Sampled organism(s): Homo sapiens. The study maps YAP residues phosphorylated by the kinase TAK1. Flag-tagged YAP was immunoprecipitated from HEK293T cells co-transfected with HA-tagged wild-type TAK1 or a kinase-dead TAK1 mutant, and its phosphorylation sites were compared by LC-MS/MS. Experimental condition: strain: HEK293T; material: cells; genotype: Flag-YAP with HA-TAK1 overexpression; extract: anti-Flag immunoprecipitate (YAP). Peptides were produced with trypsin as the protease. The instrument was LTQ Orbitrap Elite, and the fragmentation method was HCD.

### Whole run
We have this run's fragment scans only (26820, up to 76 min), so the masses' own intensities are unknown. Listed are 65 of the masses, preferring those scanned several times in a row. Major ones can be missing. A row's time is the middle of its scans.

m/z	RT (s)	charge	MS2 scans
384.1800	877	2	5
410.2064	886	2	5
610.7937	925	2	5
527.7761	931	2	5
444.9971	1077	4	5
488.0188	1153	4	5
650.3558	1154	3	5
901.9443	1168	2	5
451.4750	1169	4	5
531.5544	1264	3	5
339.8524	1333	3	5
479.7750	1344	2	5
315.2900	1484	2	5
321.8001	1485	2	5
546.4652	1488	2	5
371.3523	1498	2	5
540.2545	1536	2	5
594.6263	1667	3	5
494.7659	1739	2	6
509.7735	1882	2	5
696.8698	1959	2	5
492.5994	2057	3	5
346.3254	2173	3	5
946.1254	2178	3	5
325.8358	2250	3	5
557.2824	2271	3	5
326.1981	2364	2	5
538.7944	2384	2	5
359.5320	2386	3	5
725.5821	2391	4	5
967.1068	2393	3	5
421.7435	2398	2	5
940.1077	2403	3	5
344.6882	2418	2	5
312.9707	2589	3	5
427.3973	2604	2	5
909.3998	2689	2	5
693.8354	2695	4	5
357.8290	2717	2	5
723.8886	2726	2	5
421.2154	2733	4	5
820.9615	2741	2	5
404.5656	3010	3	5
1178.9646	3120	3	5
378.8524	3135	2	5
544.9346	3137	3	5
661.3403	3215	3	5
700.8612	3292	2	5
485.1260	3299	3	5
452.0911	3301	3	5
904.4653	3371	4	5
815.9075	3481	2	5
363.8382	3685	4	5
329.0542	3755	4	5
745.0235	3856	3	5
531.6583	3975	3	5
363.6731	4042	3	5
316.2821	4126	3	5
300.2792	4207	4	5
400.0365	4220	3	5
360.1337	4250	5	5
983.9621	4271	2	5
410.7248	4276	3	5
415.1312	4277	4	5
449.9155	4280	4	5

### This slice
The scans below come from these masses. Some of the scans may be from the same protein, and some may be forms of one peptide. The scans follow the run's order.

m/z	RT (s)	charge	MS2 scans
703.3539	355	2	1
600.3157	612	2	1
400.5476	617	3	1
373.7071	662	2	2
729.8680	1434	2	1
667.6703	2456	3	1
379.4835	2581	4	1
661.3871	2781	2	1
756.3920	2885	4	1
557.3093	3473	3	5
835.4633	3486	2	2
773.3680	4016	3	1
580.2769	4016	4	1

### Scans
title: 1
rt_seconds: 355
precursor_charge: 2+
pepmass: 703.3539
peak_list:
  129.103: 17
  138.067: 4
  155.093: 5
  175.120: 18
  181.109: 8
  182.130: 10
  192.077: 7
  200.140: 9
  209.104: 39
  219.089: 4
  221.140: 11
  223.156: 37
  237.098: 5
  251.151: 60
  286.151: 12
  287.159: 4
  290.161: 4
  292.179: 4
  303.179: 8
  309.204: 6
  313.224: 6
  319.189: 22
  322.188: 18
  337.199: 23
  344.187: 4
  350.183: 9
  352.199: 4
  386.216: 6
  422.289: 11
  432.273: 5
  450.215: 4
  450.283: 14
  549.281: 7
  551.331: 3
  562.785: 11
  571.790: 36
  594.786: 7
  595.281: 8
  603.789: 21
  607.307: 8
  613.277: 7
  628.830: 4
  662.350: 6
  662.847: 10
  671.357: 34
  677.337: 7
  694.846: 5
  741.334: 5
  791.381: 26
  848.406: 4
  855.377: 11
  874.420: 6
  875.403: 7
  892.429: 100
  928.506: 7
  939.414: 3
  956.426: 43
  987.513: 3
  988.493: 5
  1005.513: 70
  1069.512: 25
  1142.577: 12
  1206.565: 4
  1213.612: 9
Peaks accounted for: 175.120 [y1 +R] | 303.179 [y2 +Q] | 450.215 [y3 +M[Oxidation]] | 613.277 [y4 +Y] | 741.334 [y5 +Q] | 855.377 [y6 +N] | 956.426 [y7 +T] | 1069.512 [y8 +L] | 1206.565 [y9 +H] | 603.789 [y9++] | 200.140 [b2 +KA] | 337.199 [b3 +H] | 450.283 [b4 +L] | 551.331 [b5 +T] | 286.151 [y2-NH3] | 386.216 [y3-CH4SO] | 549.281 [y4-CH4SO] | 677.337 [y5-CH4SO] | 791.381 [y6-CH4SO] | 892.429 [y7-CH4SO] | 1005.513 [y8-CH4SO] | 1142.577 [y9-CH4SO] | 571.790 [y9-CH4SO++] | 594.786 [y9-H2O++] | 595.281 [y9-NH3++] | 1213.612 [y10-CH4SO] | 182.130 [b2-H2O] | 319.189 [b3-H2O] | 432.273 [b4-H2O] | 309.204 [a3] | 422.289 [a4] | 671.357 [precursor-CH4SO++] | 694.846 [precursor-NH3++] | 322.188 [int(AHL)] | 352.199 [int(HLT)]
Candidate: KAHLTNQYM[Oxidation]QR
ID confidence: almost certain, 99%
Competing matches: none

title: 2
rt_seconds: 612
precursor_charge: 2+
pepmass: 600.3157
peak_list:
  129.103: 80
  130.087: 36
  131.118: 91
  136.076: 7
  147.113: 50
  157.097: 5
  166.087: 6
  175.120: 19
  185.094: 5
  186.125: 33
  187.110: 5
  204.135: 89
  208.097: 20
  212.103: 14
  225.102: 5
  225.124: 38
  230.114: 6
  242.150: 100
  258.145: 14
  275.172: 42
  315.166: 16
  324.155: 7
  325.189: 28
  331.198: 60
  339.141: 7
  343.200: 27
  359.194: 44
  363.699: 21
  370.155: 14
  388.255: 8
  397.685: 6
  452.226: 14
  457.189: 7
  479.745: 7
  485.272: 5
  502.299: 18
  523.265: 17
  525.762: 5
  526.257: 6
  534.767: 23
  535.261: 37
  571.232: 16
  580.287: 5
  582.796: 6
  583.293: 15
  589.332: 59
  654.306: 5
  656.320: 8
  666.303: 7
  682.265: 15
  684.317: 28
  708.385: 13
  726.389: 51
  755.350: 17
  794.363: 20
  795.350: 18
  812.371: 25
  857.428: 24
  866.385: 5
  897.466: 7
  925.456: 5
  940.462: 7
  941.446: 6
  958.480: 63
Peaks accounted for: 147.113 [y1 +K] | 204.135 [y2 +G] | 275.172 [y3 +A] | 388.255 [y4 +L] | 502.299 [y5 +N] | 589.332 [y6 +S] | 726.389 [y7 +H] | 363.699 [y7++] | 857.428 [y8 +M] | 958.480 [y9 +T] | 479.745 [y9++] | 242.150 [b2 +IQ] | 343.200 [b3 +T] | 812.371 [b7] | 925.456 [b8 +L] | 129.103 [y1-H2O] | 130.087 [y1-NH3] | 186.125 [y2-H2O] | 187.110 [y2-NH3] | 258.145 [y3-NH3] | 485.272 [y5-NH3] | 708.385 [y7-H2O] | 940.462 [y9-H2O] | 941.446 [y9-NH3] | 534.767 [y10-H2O++] | 535.261 [y10-NH3++] | 225.124 [b2-NH3] | 325.189 [b3-H2O] | 794.363 [b7-H2O] | 795.350 [b7-NH3] | 397.685 [b7-H2O++] | 897.466 [a8] | 212.103 [int(QT-H2O)] | 230.114 [int(QT)] | 315.166 [int(SNL)] | 339.141 [int(HSN)] | 370.155 [int(TMH)] | 452.226 [int(HSNL)] | 457.189 [int(TMHS)]
Candidate: IQTMHSNLAGK
ID confidence: almost certain, 99%
Competing matches: none

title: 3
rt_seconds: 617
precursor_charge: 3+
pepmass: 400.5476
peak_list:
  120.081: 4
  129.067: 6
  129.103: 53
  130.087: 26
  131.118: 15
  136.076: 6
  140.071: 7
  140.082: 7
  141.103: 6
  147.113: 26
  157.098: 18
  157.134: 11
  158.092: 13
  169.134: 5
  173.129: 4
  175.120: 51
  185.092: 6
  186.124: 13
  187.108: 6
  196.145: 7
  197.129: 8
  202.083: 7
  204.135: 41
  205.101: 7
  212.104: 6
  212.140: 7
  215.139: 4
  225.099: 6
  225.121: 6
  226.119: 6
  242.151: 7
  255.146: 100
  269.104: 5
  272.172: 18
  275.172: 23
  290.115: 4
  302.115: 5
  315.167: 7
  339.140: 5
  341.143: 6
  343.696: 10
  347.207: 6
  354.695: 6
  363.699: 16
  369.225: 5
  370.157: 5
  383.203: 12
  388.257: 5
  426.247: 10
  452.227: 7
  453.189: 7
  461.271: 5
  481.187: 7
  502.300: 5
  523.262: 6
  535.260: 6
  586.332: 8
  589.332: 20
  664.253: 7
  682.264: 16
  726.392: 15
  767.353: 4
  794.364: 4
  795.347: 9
The same neutral mass as scan 2, at another charge and at about the same time. Recurring here: that scan's y1, y2, y3, y4, y5, y6, y7 and y7++.
Peaks accounted for: 147.113 [y1 +K] | 204.135 [y2 +G] | 275.172 [y3 +A] | 388.257 [y4 +L] | 502.300 [y5 +N] | 589.332 [y6 +S] | 726.392 [y7 +H] | 363.699 [y7++] | 242.151 [b2 +IQ] | 129.103 [y1-H2O] | 130.087 [y1-NH3] | 186.124 [y2-H2O] | 187.108 [y2-NH3] | 354.695 [y7-H2O++] | 535.260 [y10-NH3++] | 794.364 [b7-H2O] | 795.347 [b7-NH3] | 315.167 [int(SNL)] | 339.140 [int(HSN)] | 370.157 [int(TMH)] | 452.227 [int(HSNL)]
Candidate: IQTMHSNLAGK
ID confidence: almost certain, 99%
Competing matches: none

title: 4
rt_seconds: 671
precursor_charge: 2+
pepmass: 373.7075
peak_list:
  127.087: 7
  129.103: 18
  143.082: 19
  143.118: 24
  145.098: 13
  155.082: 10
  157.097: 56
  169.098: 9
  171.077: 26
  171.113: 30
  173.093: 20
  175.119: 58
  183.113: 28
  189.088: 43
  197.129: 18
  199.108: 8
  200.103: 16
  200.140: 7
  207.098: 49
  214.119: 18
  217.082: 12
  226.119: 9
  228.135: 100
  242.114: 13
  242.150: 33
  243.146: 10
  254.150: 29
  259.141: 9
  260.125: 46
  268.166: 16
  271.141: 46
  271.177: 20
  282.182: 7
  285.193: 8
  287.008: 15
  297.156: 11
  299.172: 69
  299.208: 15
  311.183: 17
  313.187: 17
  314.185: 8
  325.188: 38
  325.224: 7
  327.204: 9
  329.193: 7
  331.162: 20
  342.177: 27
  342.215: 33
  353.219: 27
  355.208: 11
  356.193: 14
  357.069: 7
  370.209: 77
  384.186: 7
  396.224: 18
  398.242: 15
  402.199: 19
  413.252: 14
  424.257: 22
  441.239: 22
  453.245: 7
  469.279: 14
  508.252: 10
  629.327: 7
Peaks accounted for: 207.098 [y2 +TS] | 157.097 [b2 +VG] | 228.135 [b3 +A] | 327.204 [b4 +V] | 398.242 [b5 +A] | 469.279 [b6 +A] | 189.088 [y2-H2O] | 260.125 [y3-H2O] | 331.162 [y4-H2O] | 402.199 [y5-H2O] | 629.327 [y8-H2O] | 129.103 [a2] | 200.140 [a3] | 299.208 [a4] | 214.119 [int(AAA)] | 242.150 [int(AVA)] | 299.172 [int(GAVA)] | 313.187 [int(AVAA)]
Candidate: VGAVAAATS
ID confidence: almost certain, 98%
Competing matches: none

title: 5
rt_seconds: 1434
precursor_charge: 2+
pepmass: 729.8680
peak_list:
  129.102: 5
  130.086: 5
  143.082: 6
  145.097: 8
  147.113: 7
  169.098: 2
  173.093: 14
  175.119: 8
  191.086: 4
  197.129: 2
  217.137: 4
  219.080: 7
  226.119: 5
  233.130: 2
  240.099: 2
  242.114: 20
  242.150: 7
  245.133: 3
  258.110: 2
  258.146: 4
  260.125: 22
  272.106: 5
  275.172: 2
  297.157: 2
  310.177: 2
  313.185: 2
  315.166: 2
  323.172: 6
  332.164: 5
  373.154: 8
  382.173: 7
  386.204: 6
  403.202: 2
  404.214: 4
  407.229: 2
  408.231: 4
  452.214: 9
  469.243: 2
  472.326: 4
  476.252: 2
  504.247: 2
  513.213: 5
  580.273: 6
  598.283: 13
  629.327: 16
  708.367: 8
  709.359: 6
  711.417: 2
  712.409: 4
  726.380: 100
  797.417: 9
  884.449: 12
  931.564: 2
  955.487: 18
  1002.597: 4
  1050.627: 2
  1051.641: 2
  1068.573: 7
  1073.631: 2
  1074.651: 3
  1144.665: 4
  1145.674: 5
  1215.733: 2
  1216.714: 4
Peaks accounted for: 147.113 [y1 +K] | 275.172 [y2 +Q] | 404.214 [y3 +E] | 629.327 [y5 +PQ] | 884.449 [y8 +AAP[Oxidation]] | 955.487 [y9 +A] | 1068.573 [y10 +L] | 173.093 [b2 +TA] | 260.125 [b3 +S] | 504.247 [b5 +ML] | 129.102 [y1-H2O] | 130.086 [y1-NH3] | 258.146 [y2-NH3] | 386.204 [y3-H2O] | 469.243 [y9-H2O++] | 242.114 [b3-H2O] | 373.154 [b4-H2O] | 145.097 [a2] | 476.252 [a5] | 332.164 [int(SML)] | 403.202 [int(ASML)]
Candidate: TASMLAAAP[Oxidation]PQEQK
ID confidence: highly likely, 85%
Competing matches: TASM[Oxidation]LAAAPPQEQK [less likely, 10%]

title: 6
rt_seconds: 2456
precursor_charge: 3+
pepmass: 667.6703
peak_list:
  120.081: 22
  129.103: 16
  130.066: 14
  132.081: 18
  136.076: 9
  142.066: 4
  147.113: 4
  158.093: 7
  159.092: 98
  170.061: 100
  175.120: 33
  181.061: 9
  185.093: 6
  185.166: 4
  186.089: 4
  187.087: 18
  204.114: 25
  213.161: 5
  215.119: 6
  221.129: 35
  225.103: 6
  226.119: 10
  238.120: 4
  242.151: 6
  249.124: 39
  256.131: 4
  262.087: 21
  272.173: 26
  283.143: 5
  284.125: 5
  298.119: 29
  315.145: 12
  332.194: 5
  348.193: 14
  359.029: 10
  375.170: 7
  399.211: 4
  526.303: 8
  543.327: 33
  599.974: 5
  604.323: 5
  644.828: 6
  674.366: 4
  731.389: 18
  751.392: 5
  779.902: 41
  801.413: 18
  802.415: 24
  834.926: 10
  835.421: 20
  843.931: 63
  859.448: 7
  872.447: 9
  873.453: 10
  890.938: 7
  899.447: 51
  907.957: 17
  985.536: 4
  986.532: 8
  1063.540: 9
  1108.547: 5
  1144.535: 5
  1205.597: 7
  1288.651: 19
Peaks accounted for: 175.120 [y1 +R] | 543.327 [y5] | 674.366 [y6 +M] | 731.389 [y7 +G] | 859.448 [y8 +Q] | 1063.540 [y10 +GF] | 1288.651 [y12 +PQ] | 644.828 [y12++] | 751.392 [y14++ +GR] | 779.902 [y15++ +G] | 843.931 [y16++ +Q] | 907.957 [y17++ +Q] | 315.145 [b2 +WQ] | 158.093 [y1-NH3] | 526.303 [y5-NH3] | 834.926 [y16-H2O++] | 835.421 [y16-NH3++] | 899.447 [y17-NH3++] | 298.119 [b2-NH3] | 185.093 [int(PS)] | 186.089 [int(QG)] | 226.119 [int(PQ)] | 238.120 [int(PSA-H2O)] | 256.131 [int(PSA)] | 283.143 [int(PQG)] | 399.211 [int(QGGR)] | 120.081 [imm F] | 159.092 [imm W]
Candidate: WQQGGRPQGFQGMPSAIR
ID confidence: almost certain, 99%
Competing matches: none

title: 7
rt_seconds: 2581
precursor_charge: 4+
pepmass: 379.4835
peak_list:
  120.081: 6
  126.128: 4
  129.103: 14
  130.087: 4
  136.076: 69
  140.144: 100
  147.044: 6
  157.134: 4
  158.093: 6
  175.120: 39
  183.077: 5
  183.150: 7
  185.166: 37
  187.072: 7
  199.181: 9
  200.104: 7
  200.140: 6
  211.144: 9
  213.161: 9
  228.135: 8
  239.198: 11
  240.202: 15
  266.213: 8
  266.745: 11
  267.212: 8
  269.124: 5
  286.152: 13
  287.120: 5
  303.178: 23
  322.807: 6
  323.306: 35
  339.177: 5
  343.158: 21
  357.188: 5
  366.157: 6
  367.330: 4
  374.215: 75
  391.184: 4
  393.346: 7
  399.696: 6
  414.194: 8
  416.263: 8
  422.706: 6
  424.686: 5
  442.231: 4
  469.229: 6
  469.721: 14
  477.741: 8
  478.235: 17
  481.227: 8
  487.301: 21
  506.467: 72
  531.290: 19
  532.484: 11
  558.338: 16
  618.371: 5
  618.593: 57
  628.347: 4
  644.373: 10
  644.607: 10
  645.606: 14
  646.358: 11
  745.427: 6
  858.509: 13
Peaks accounted for: 175.120 [y1 +R] | 303.178 [y2 +Q] | 374.215 [y3 +A] | 487.301 [y4 +L] | 558.338 [y5 +A] | 213.161 [b2 +IV] | 858.509 [b8] | 158.093 [y1-NH3] | 286.152 [y2-NH3] | 357.188 [y3-NH3] | 185.166 [a2] | 136.076 [imm Y]
Candidate: IVGSKPLYVALAQR
ID confidence: almost certain, 99%
Competing matches: none

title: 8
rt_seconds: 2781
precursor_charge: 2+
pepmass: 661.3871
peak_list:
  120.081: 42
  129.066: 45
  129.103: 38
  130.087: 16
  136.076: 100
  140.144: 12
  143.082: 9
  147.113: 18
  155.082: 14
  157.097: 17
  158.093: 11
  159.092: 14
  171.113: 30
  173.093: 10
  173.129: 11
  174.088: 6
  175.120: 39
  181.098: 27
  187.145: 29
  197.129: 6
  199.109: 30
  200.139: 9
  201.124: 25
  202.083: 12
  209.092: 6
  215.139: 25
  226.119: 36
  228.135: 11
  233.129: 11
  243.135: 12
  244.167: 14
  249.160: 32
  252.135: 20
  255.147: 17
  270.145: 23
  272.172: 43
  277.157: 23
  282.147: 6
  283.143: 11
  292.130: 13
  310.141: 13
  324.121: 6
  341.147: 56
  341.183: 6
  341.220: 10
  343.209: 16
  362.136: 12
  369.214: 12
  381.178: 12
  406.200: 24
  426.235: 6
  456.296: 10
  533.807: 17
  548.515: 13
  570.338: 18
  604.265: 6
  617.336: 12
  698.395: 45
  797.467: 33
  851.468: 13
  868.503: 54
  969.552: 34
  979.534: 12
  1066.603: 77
Peaks accounted for: 175.120 [y1 +R] | 272.172 [y2 +P] | 343.209 [y3 +A] | 456.296 [y4 +L] | 570.338 [y5 +N] | 698.395 [y6 +Q] | 797.467 [y7 +V] | 868.503 [y8 +A] | 969.552 [y9 +T] | 1066.603 [y10 +P] | 533.807 [y10++] | 157.097 [b2 +VG] | 158.093 [y1-NH3] | 255.147 [y2-NH3] | 851.468 [y8-NH3] | 129.103 [a2] | 252.135 [int(PTA-H2O)] | 270.145 [int(PTA)] | 369.214 [int(VPTA)]
Candidate: VGVPTAVQNLAPR
ID confidence: almost certain, 99%
Competing matches: none

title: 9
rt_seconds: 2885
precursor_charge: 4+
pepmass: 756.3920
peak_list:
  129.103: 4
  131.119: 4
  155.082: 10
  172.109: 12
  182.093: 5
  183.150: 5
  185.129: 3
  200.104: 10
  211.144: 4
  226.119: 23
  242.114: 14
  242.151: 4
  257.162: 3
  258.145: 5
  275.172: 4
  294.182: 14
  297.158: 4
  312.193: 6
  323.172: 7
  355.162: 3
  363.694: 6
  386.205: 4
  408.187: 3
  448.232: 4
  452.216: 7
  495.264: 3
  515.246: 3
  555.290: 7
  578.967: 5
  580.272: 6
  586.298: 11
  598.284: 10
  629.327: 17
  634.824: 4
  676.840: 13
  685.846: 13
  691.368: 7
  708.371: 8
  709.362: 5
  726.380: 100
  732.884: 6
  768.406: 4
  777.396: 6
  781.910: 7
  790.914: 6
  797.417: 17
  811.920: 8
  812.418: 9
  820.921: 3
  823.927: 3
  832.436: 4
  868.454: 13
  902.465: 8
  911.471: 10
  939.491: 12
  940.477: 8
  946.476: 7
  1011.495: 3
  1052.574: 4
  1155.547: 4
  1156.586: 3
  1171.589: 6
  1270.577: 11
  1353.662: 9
Peaks accounted for: 275.172 [y2 +QK] | 629.327 [y5 +PQE] | 726.380 [y6 +P] | 363.694 [y6++] | 797.417 [y7 +A] | 868.454 [y8 +A] | 939.491 [y9 +A] | 1052.574 [y10 +L] | 200.104 [b2 +QA] | 297.158 [b3 +P] | 685.846 [b13++] | 790.914 [b15++ +PL] | 129.103 [y1-H2O] | 257.162 [y2-H2O] | 258.145 [y2-NH3] | 386.205 [y3-H2O] | 515.246 [y4-NH3] | 708.371 [y6-H2O] | 182.093 [b2-H2O] | 408.187 [b4-NH3] | 911.471 [b9-NH3] | 1353.662 [b13-NH3] | 676.840 [b13-H2O++] | 781.910 [b15-H2O++] | 832.436 [b16-H2O++] | 172.109 [a2] | 183.150 [int(PL-CO)] | 185.129 [int(LA)] | 211.144 [int(PL)] | 226.119 [int(PQ)] | 294.182 [int(PLT-H2O)] | 312.193 [int(PLT)] | 323.172 [int(PQP)] | 355.162 [int(QEP)] | 452.216 [int(PPQE)] | 580.272 [int(PPQEQ)]
Candidate: QAPQPAVHVQGQEPLTASMLAAAPPQEQK
ID confidence: highly likely, 90%
Competing matches: none

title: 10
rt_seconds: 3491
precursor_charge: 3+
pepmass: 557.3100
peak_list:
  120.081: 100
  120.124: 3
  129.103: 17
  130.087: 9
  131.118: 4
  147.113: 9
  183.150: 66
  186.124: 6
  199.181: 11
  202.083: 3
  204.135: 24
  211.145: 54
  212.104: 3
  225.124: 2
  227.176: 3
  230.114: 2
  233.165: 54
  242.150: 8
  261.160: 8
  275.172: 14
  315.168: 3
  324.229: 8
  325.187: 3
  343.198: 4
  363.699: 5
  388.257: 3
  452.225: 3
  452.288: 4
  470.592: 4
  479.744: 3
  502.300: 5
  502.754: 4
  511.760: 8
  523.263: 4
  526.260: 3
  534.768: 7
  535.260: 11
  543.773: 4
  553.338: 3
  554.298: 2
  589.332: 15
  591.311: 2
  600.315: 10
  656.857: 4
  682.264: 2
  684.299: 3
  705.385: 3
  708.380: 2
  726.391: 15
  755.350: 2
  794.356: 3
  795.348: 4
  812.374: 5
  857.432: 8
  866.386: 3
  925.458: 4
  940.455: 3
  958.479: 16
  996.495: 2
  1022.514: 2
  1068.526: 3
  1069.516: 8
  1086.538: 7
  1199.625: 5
Relative to scan 3, the neutral mass is about 470.29 Da heavier. The peaks in common include scan 3's y1, y2, y3, y4, y5, y6, y7 and y7++.
Peaks accounted for: 147.113 [y1 +K] | 204.135 [y2 +G] | 275.172 [y3 +A] | 388.257 [y4 +L] | 502.300 [y5 +N] | 589.332 [y6 +S] | 726.391 [y7 +H] | 363.699 [y7++] | 857.432 [y8 +M] | 958.479 [y9 +T] | 479.744 [y9++] | 1086.538 [y10 +Q] | 543.773 [y10++] | 1199.625 [y11 +I] | 600.315 [y11++] | 656.857 [y12++ +L] | 705.385 [y13++ +P] | 470.592 [y13+++] | 261.160 [b2 +LF] | 129.103 [y1-H2O] | 130.087 [y1-NH3] | 186.124 [y2-H2O] | 708.380 [y7-H2O] | 1068.526 [y10-H2O] | 1069.516 [y10-NH3] | 534.768 [y10-H2O++] | 535.260 [y10-NH3++] | 591.311 [y11-H2O++] | 233.165 [a2] | 183.150 [int(PL-CO)] | 199.181 [int(LI-CO)] | 202.083 [int(SN)] | 211.145 [int(PL)] | 212.104 [int(QT-H2O)] | 227.176 [int(LI)] | 230.114 [int(QT)] | 242.150 [int(IQ)] | 315.168 [int(SNL)] | 324.229 [int(PLI)] | 325.187 [int(IQT-H2O)] | 343.198 [int(IQT)] | 452.225 [int(HSNL)] | 452.288 [int(PLIQ)] | 553.338 [int(PLIQT)] | 120.081 [imm F]
Candidate: LFPLIQTMHSNLAGK
ID confidence: almost certain, 99%
Competing matches: none

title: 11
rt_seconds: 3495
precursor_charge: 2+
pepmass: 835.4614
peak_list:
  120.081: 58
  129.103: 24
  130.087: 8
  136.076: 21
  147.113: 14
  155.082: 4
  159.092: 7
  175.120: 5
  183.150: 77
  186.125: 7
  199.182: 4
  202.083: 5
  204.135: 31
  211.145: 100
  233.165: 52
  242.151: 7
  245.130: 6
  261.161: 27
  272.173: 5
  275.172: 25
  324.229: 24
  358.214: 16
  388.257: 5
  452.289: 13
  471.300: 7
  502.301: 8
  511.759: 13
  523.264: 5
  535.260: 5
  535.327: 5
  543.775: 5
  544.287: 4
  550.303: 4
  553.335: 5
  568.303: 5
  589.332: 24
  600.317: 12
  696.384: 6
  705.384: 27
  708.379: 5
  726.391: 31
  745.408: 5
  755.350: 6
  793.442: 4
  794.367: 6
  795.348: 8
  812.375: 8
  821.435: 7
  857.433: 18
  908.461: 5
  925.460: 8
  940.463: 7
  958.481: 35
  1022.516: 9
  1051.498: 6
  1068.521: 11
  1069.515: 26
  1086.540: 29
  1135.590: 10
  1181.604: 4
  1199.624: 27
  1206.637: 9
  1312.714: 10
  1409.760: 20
Same neutral mass as scan 10, at another charge and at about the same time. Shared peaks include that scan's y7, y8, y9, y10, y10++, y11, y11++ and y13++.
Peaks accounted for: 147.113 [y1 +K] | 204.135 [y2 +G] | 275.172 [y3 +A] | 388.257 [y4 +L] | 502.301 [y5 +N] | 589.332 [y6 +S] | 726.391 [y7 +H] | 857.433 [y8 +M] | 958.481 [y9 +T] | 1086.540 [y10 +Q] | 543.775 [y10++] | 1199.624 [y11 +I] | 600.317 [y11++] | 1312.714 [y12 +L] | 1409.760 [y13 +P] | 705.384 [y13++] | 261.161 [b2 +LF] | 358.214 [b3 +P] | 471.300 [b4 +L] | 129.103 [y1-H2O] | 130.087 [y1-NH3] | 186.125 [y2-H2O] | 708.379 [y7-H2O] | 940.463 [y9-H2O] | 1068.521 [y10-H2O] | 1069.515 [y10-NH3] | 535.260 [y10-NH3++] | 1181.604 [y11-H2O] | 696.384 [y13-H2O++] | 233.165 [a2] | 183.150 [int(PL-CO)] | 202.083 [int(SN)] | 211.145 [int(PL)] | 242.151 [int(IQ)] | 245.130 [int(FP)] | 324.229 [int(PLI)] | 452.289 [int(PLIQ)] | 553.335 [int(PLIQT)] | 120.081 [imm F]
Candidate: LFPLIQTMHSNLAGK
ID confidence: almost certain, 99%
Competing matches: none

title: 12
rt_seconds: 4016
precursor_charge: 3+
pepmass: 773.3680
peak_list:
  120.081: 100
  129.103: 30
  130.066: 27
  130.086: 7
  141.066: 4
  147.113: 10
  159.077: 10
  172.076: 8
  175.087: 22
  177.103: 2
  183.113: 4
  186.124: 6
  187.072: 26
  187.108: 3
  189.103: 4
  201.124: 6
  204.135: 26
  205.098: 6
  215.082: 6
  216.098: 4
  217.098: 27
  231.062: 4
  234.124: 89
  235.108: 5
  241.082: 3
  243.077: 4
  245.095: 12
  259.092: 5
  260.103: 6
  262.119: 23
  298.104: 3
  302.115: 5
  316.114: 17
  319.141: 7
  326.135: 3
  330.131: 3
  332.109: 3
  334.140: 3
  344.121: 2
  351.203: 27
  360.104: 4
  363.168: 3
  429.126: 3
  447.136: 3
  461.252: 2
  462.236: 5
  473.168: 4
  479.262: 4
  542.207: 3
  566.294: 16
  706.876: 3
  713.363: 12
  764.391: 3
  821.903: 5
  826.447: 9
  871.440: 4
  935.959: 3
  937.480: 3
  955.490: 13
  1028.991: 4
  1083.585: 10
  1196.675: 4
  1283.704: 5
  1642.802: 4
Peaks accounted for: 147.113 [y1 +K] | 204.135 [y2 +G] | 351.203 [y3 +F] | 479.262 [y4 +Q] | 566.294 [y5 +S] | 713.363 [y6 +F] | 826.447 [y7 +L] | 955.490 [y8 +E] | 1083.585 [y9 +K] | 1196.675 [y10 +L] | 1283.704 [y11 +S] | 706.876 [y12++ +E] | 764.391 [y13++ +D] | 1642.802 [y14 +D] | 821.903 [y14++] | 871.440 [y15++ +V] | 935.959 [y16++ +E] | 1028.991 [y18++ +GE] | 262.119 [b2 +NF] | 319.141 [b3 +G] | 129.103 [y1-H2O] | 130.086 [y1-NH3] | 186.124 [y2-H2O] | 187.108 [y2-NH3] | 461.252 [y4-H2O] | 462.236 [y4-NH3] | 937.480 [y8-H2O] | 245.095 [b2-NH3] | 302.115 [b3-NH3] | 234.124 [a2] | 159.077 [int(GE-CO)] | 177.103 [int(FG-CO)] | 183.113 [int(SL-H2O)] | 187.072 [int(GE)] | 201.124 [int(SL)] | 205.098 [int(FG)] | 216.098 [int(SQ)] | 217.098 [int(FS-H2O)] | 231.062 [int(DD)] | 235.108 [int(FS)] | 241.082 [int(EE-H2O)] | 259.092 [int(EE)] | 298.104 [int(GEE-H2O)] | 316.114 [int(GEE)] | 330.131 [int(VDD)] | 332.109 [int(DES)] | 334.140 [int(FGE)] | 360.104 [int(DDE)] | 363.168 [int(FSQ)] | 447.136 [int(DDES)] | 120.081 [imm F]
Candidate: NFGEEVDDESLKELFSQFGK
ID confidence: almost certain, 99%
Competing matches: none

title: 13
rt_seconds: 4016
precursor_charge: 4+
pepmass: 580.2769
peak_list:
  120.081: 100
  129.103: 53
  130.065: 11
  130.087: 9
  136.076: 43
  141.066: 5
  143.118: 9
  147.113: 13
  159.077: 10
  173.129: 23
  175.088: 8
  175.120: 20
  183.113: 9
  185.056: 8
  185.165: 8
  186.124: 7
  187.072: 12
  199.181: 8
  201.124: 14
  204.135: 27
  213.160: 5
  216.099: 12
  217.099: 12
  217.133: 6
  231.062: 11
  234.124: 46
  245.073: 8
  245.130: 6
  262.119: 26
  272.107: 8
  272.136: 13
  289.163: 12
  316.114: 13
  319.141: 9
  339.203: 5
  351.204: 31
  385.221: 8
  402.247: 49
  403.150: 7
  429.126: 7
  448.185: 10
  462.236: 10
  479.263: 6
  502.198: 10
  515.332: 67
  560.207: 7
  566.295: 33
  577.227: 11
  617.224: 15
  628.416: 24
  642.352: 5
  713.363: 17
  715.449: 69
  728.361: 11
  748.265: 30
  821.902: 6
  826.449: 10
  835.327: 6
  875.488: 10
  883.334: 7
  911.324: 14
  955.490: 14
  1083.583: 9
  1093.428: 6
The same neutral mass as scan 12, at another charge and at about the same time. Shared peaks include scan 12's y3, y4, y5, y6, y7, y8, y9 and y14++.
Peaks accounted for: 147.113 [y1 +K] | 204.135 [y2 +G] | 351.204 [y3 +F] | 479.263 [y4 +Q] | 566.295 [y5 +S] | 713.363 [y6 +F] | 826.449 [y7 +L] | 955.490 [y8 +E] | 1083.583 [y9 +K] | 642.352 [y11++ +SL] | 821.902 [y14++ +DDE] | 262.119 [b2 +NF] | 319.141 [b3 +G] | 448.185 [b4 +E] | 577.227 [b5 +E] | 129.103 [y1-H2O] | 130.087 [y1-NH3] | 186.124 [y2-H2O] | 462.236 [y4-NH3] | 234.124 [a2] | 316.114 [int(GEE)] | 120.081 [imm F]
Candidate: NFGEEVDDESLKELFSQFGK
ID confidence: almost certain, 99%
Competing matches: none

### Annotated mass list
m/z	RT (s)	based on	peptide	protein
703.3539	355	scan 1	KAHLTNQYM[Oxidation]QR	PABPC4
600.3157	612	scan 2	IQTMHSNLAGK	PABPC4
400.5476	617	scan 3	IQTMHSNLAGK	PABPC4
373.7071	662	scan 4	VGAVAAATS	PABPC4
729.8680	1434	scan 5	TASMLAAAP[Oxidation]PQEQK (site uncertain)	PABPC4
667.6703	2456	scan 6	WQQGGRPQGFQGMPSAIR	PABPC4
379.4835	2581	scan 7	IVGSKPLYVALAQR	PABPC4
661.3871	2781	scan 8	VGVPTAVQNLAPR	a variant or close relative of PABPC4
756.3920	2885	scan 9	QAPQPAVHVQGQEPLTASMLAAAPPQEQK	PABPC4
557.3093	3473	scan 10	LFPLIQTMHSNLAGK	PABPC4
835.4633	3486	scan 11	LFPLIQTMHSNLAGK	PABPC4
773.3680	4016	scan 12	NFGEEVDDESLKELFSQFGK	PABPC4
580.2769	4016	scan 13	NFGEEVDDESLKELFSQFGK	PABPC4

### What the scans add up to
- Scans 1, 2, 3, 4, 5, 6, 7, 8, 9, 10, 11, 12 and 13: 10 peptides of Polyadenylate-binding protein 4 (PABPC4, Q13310) or of its close relatives.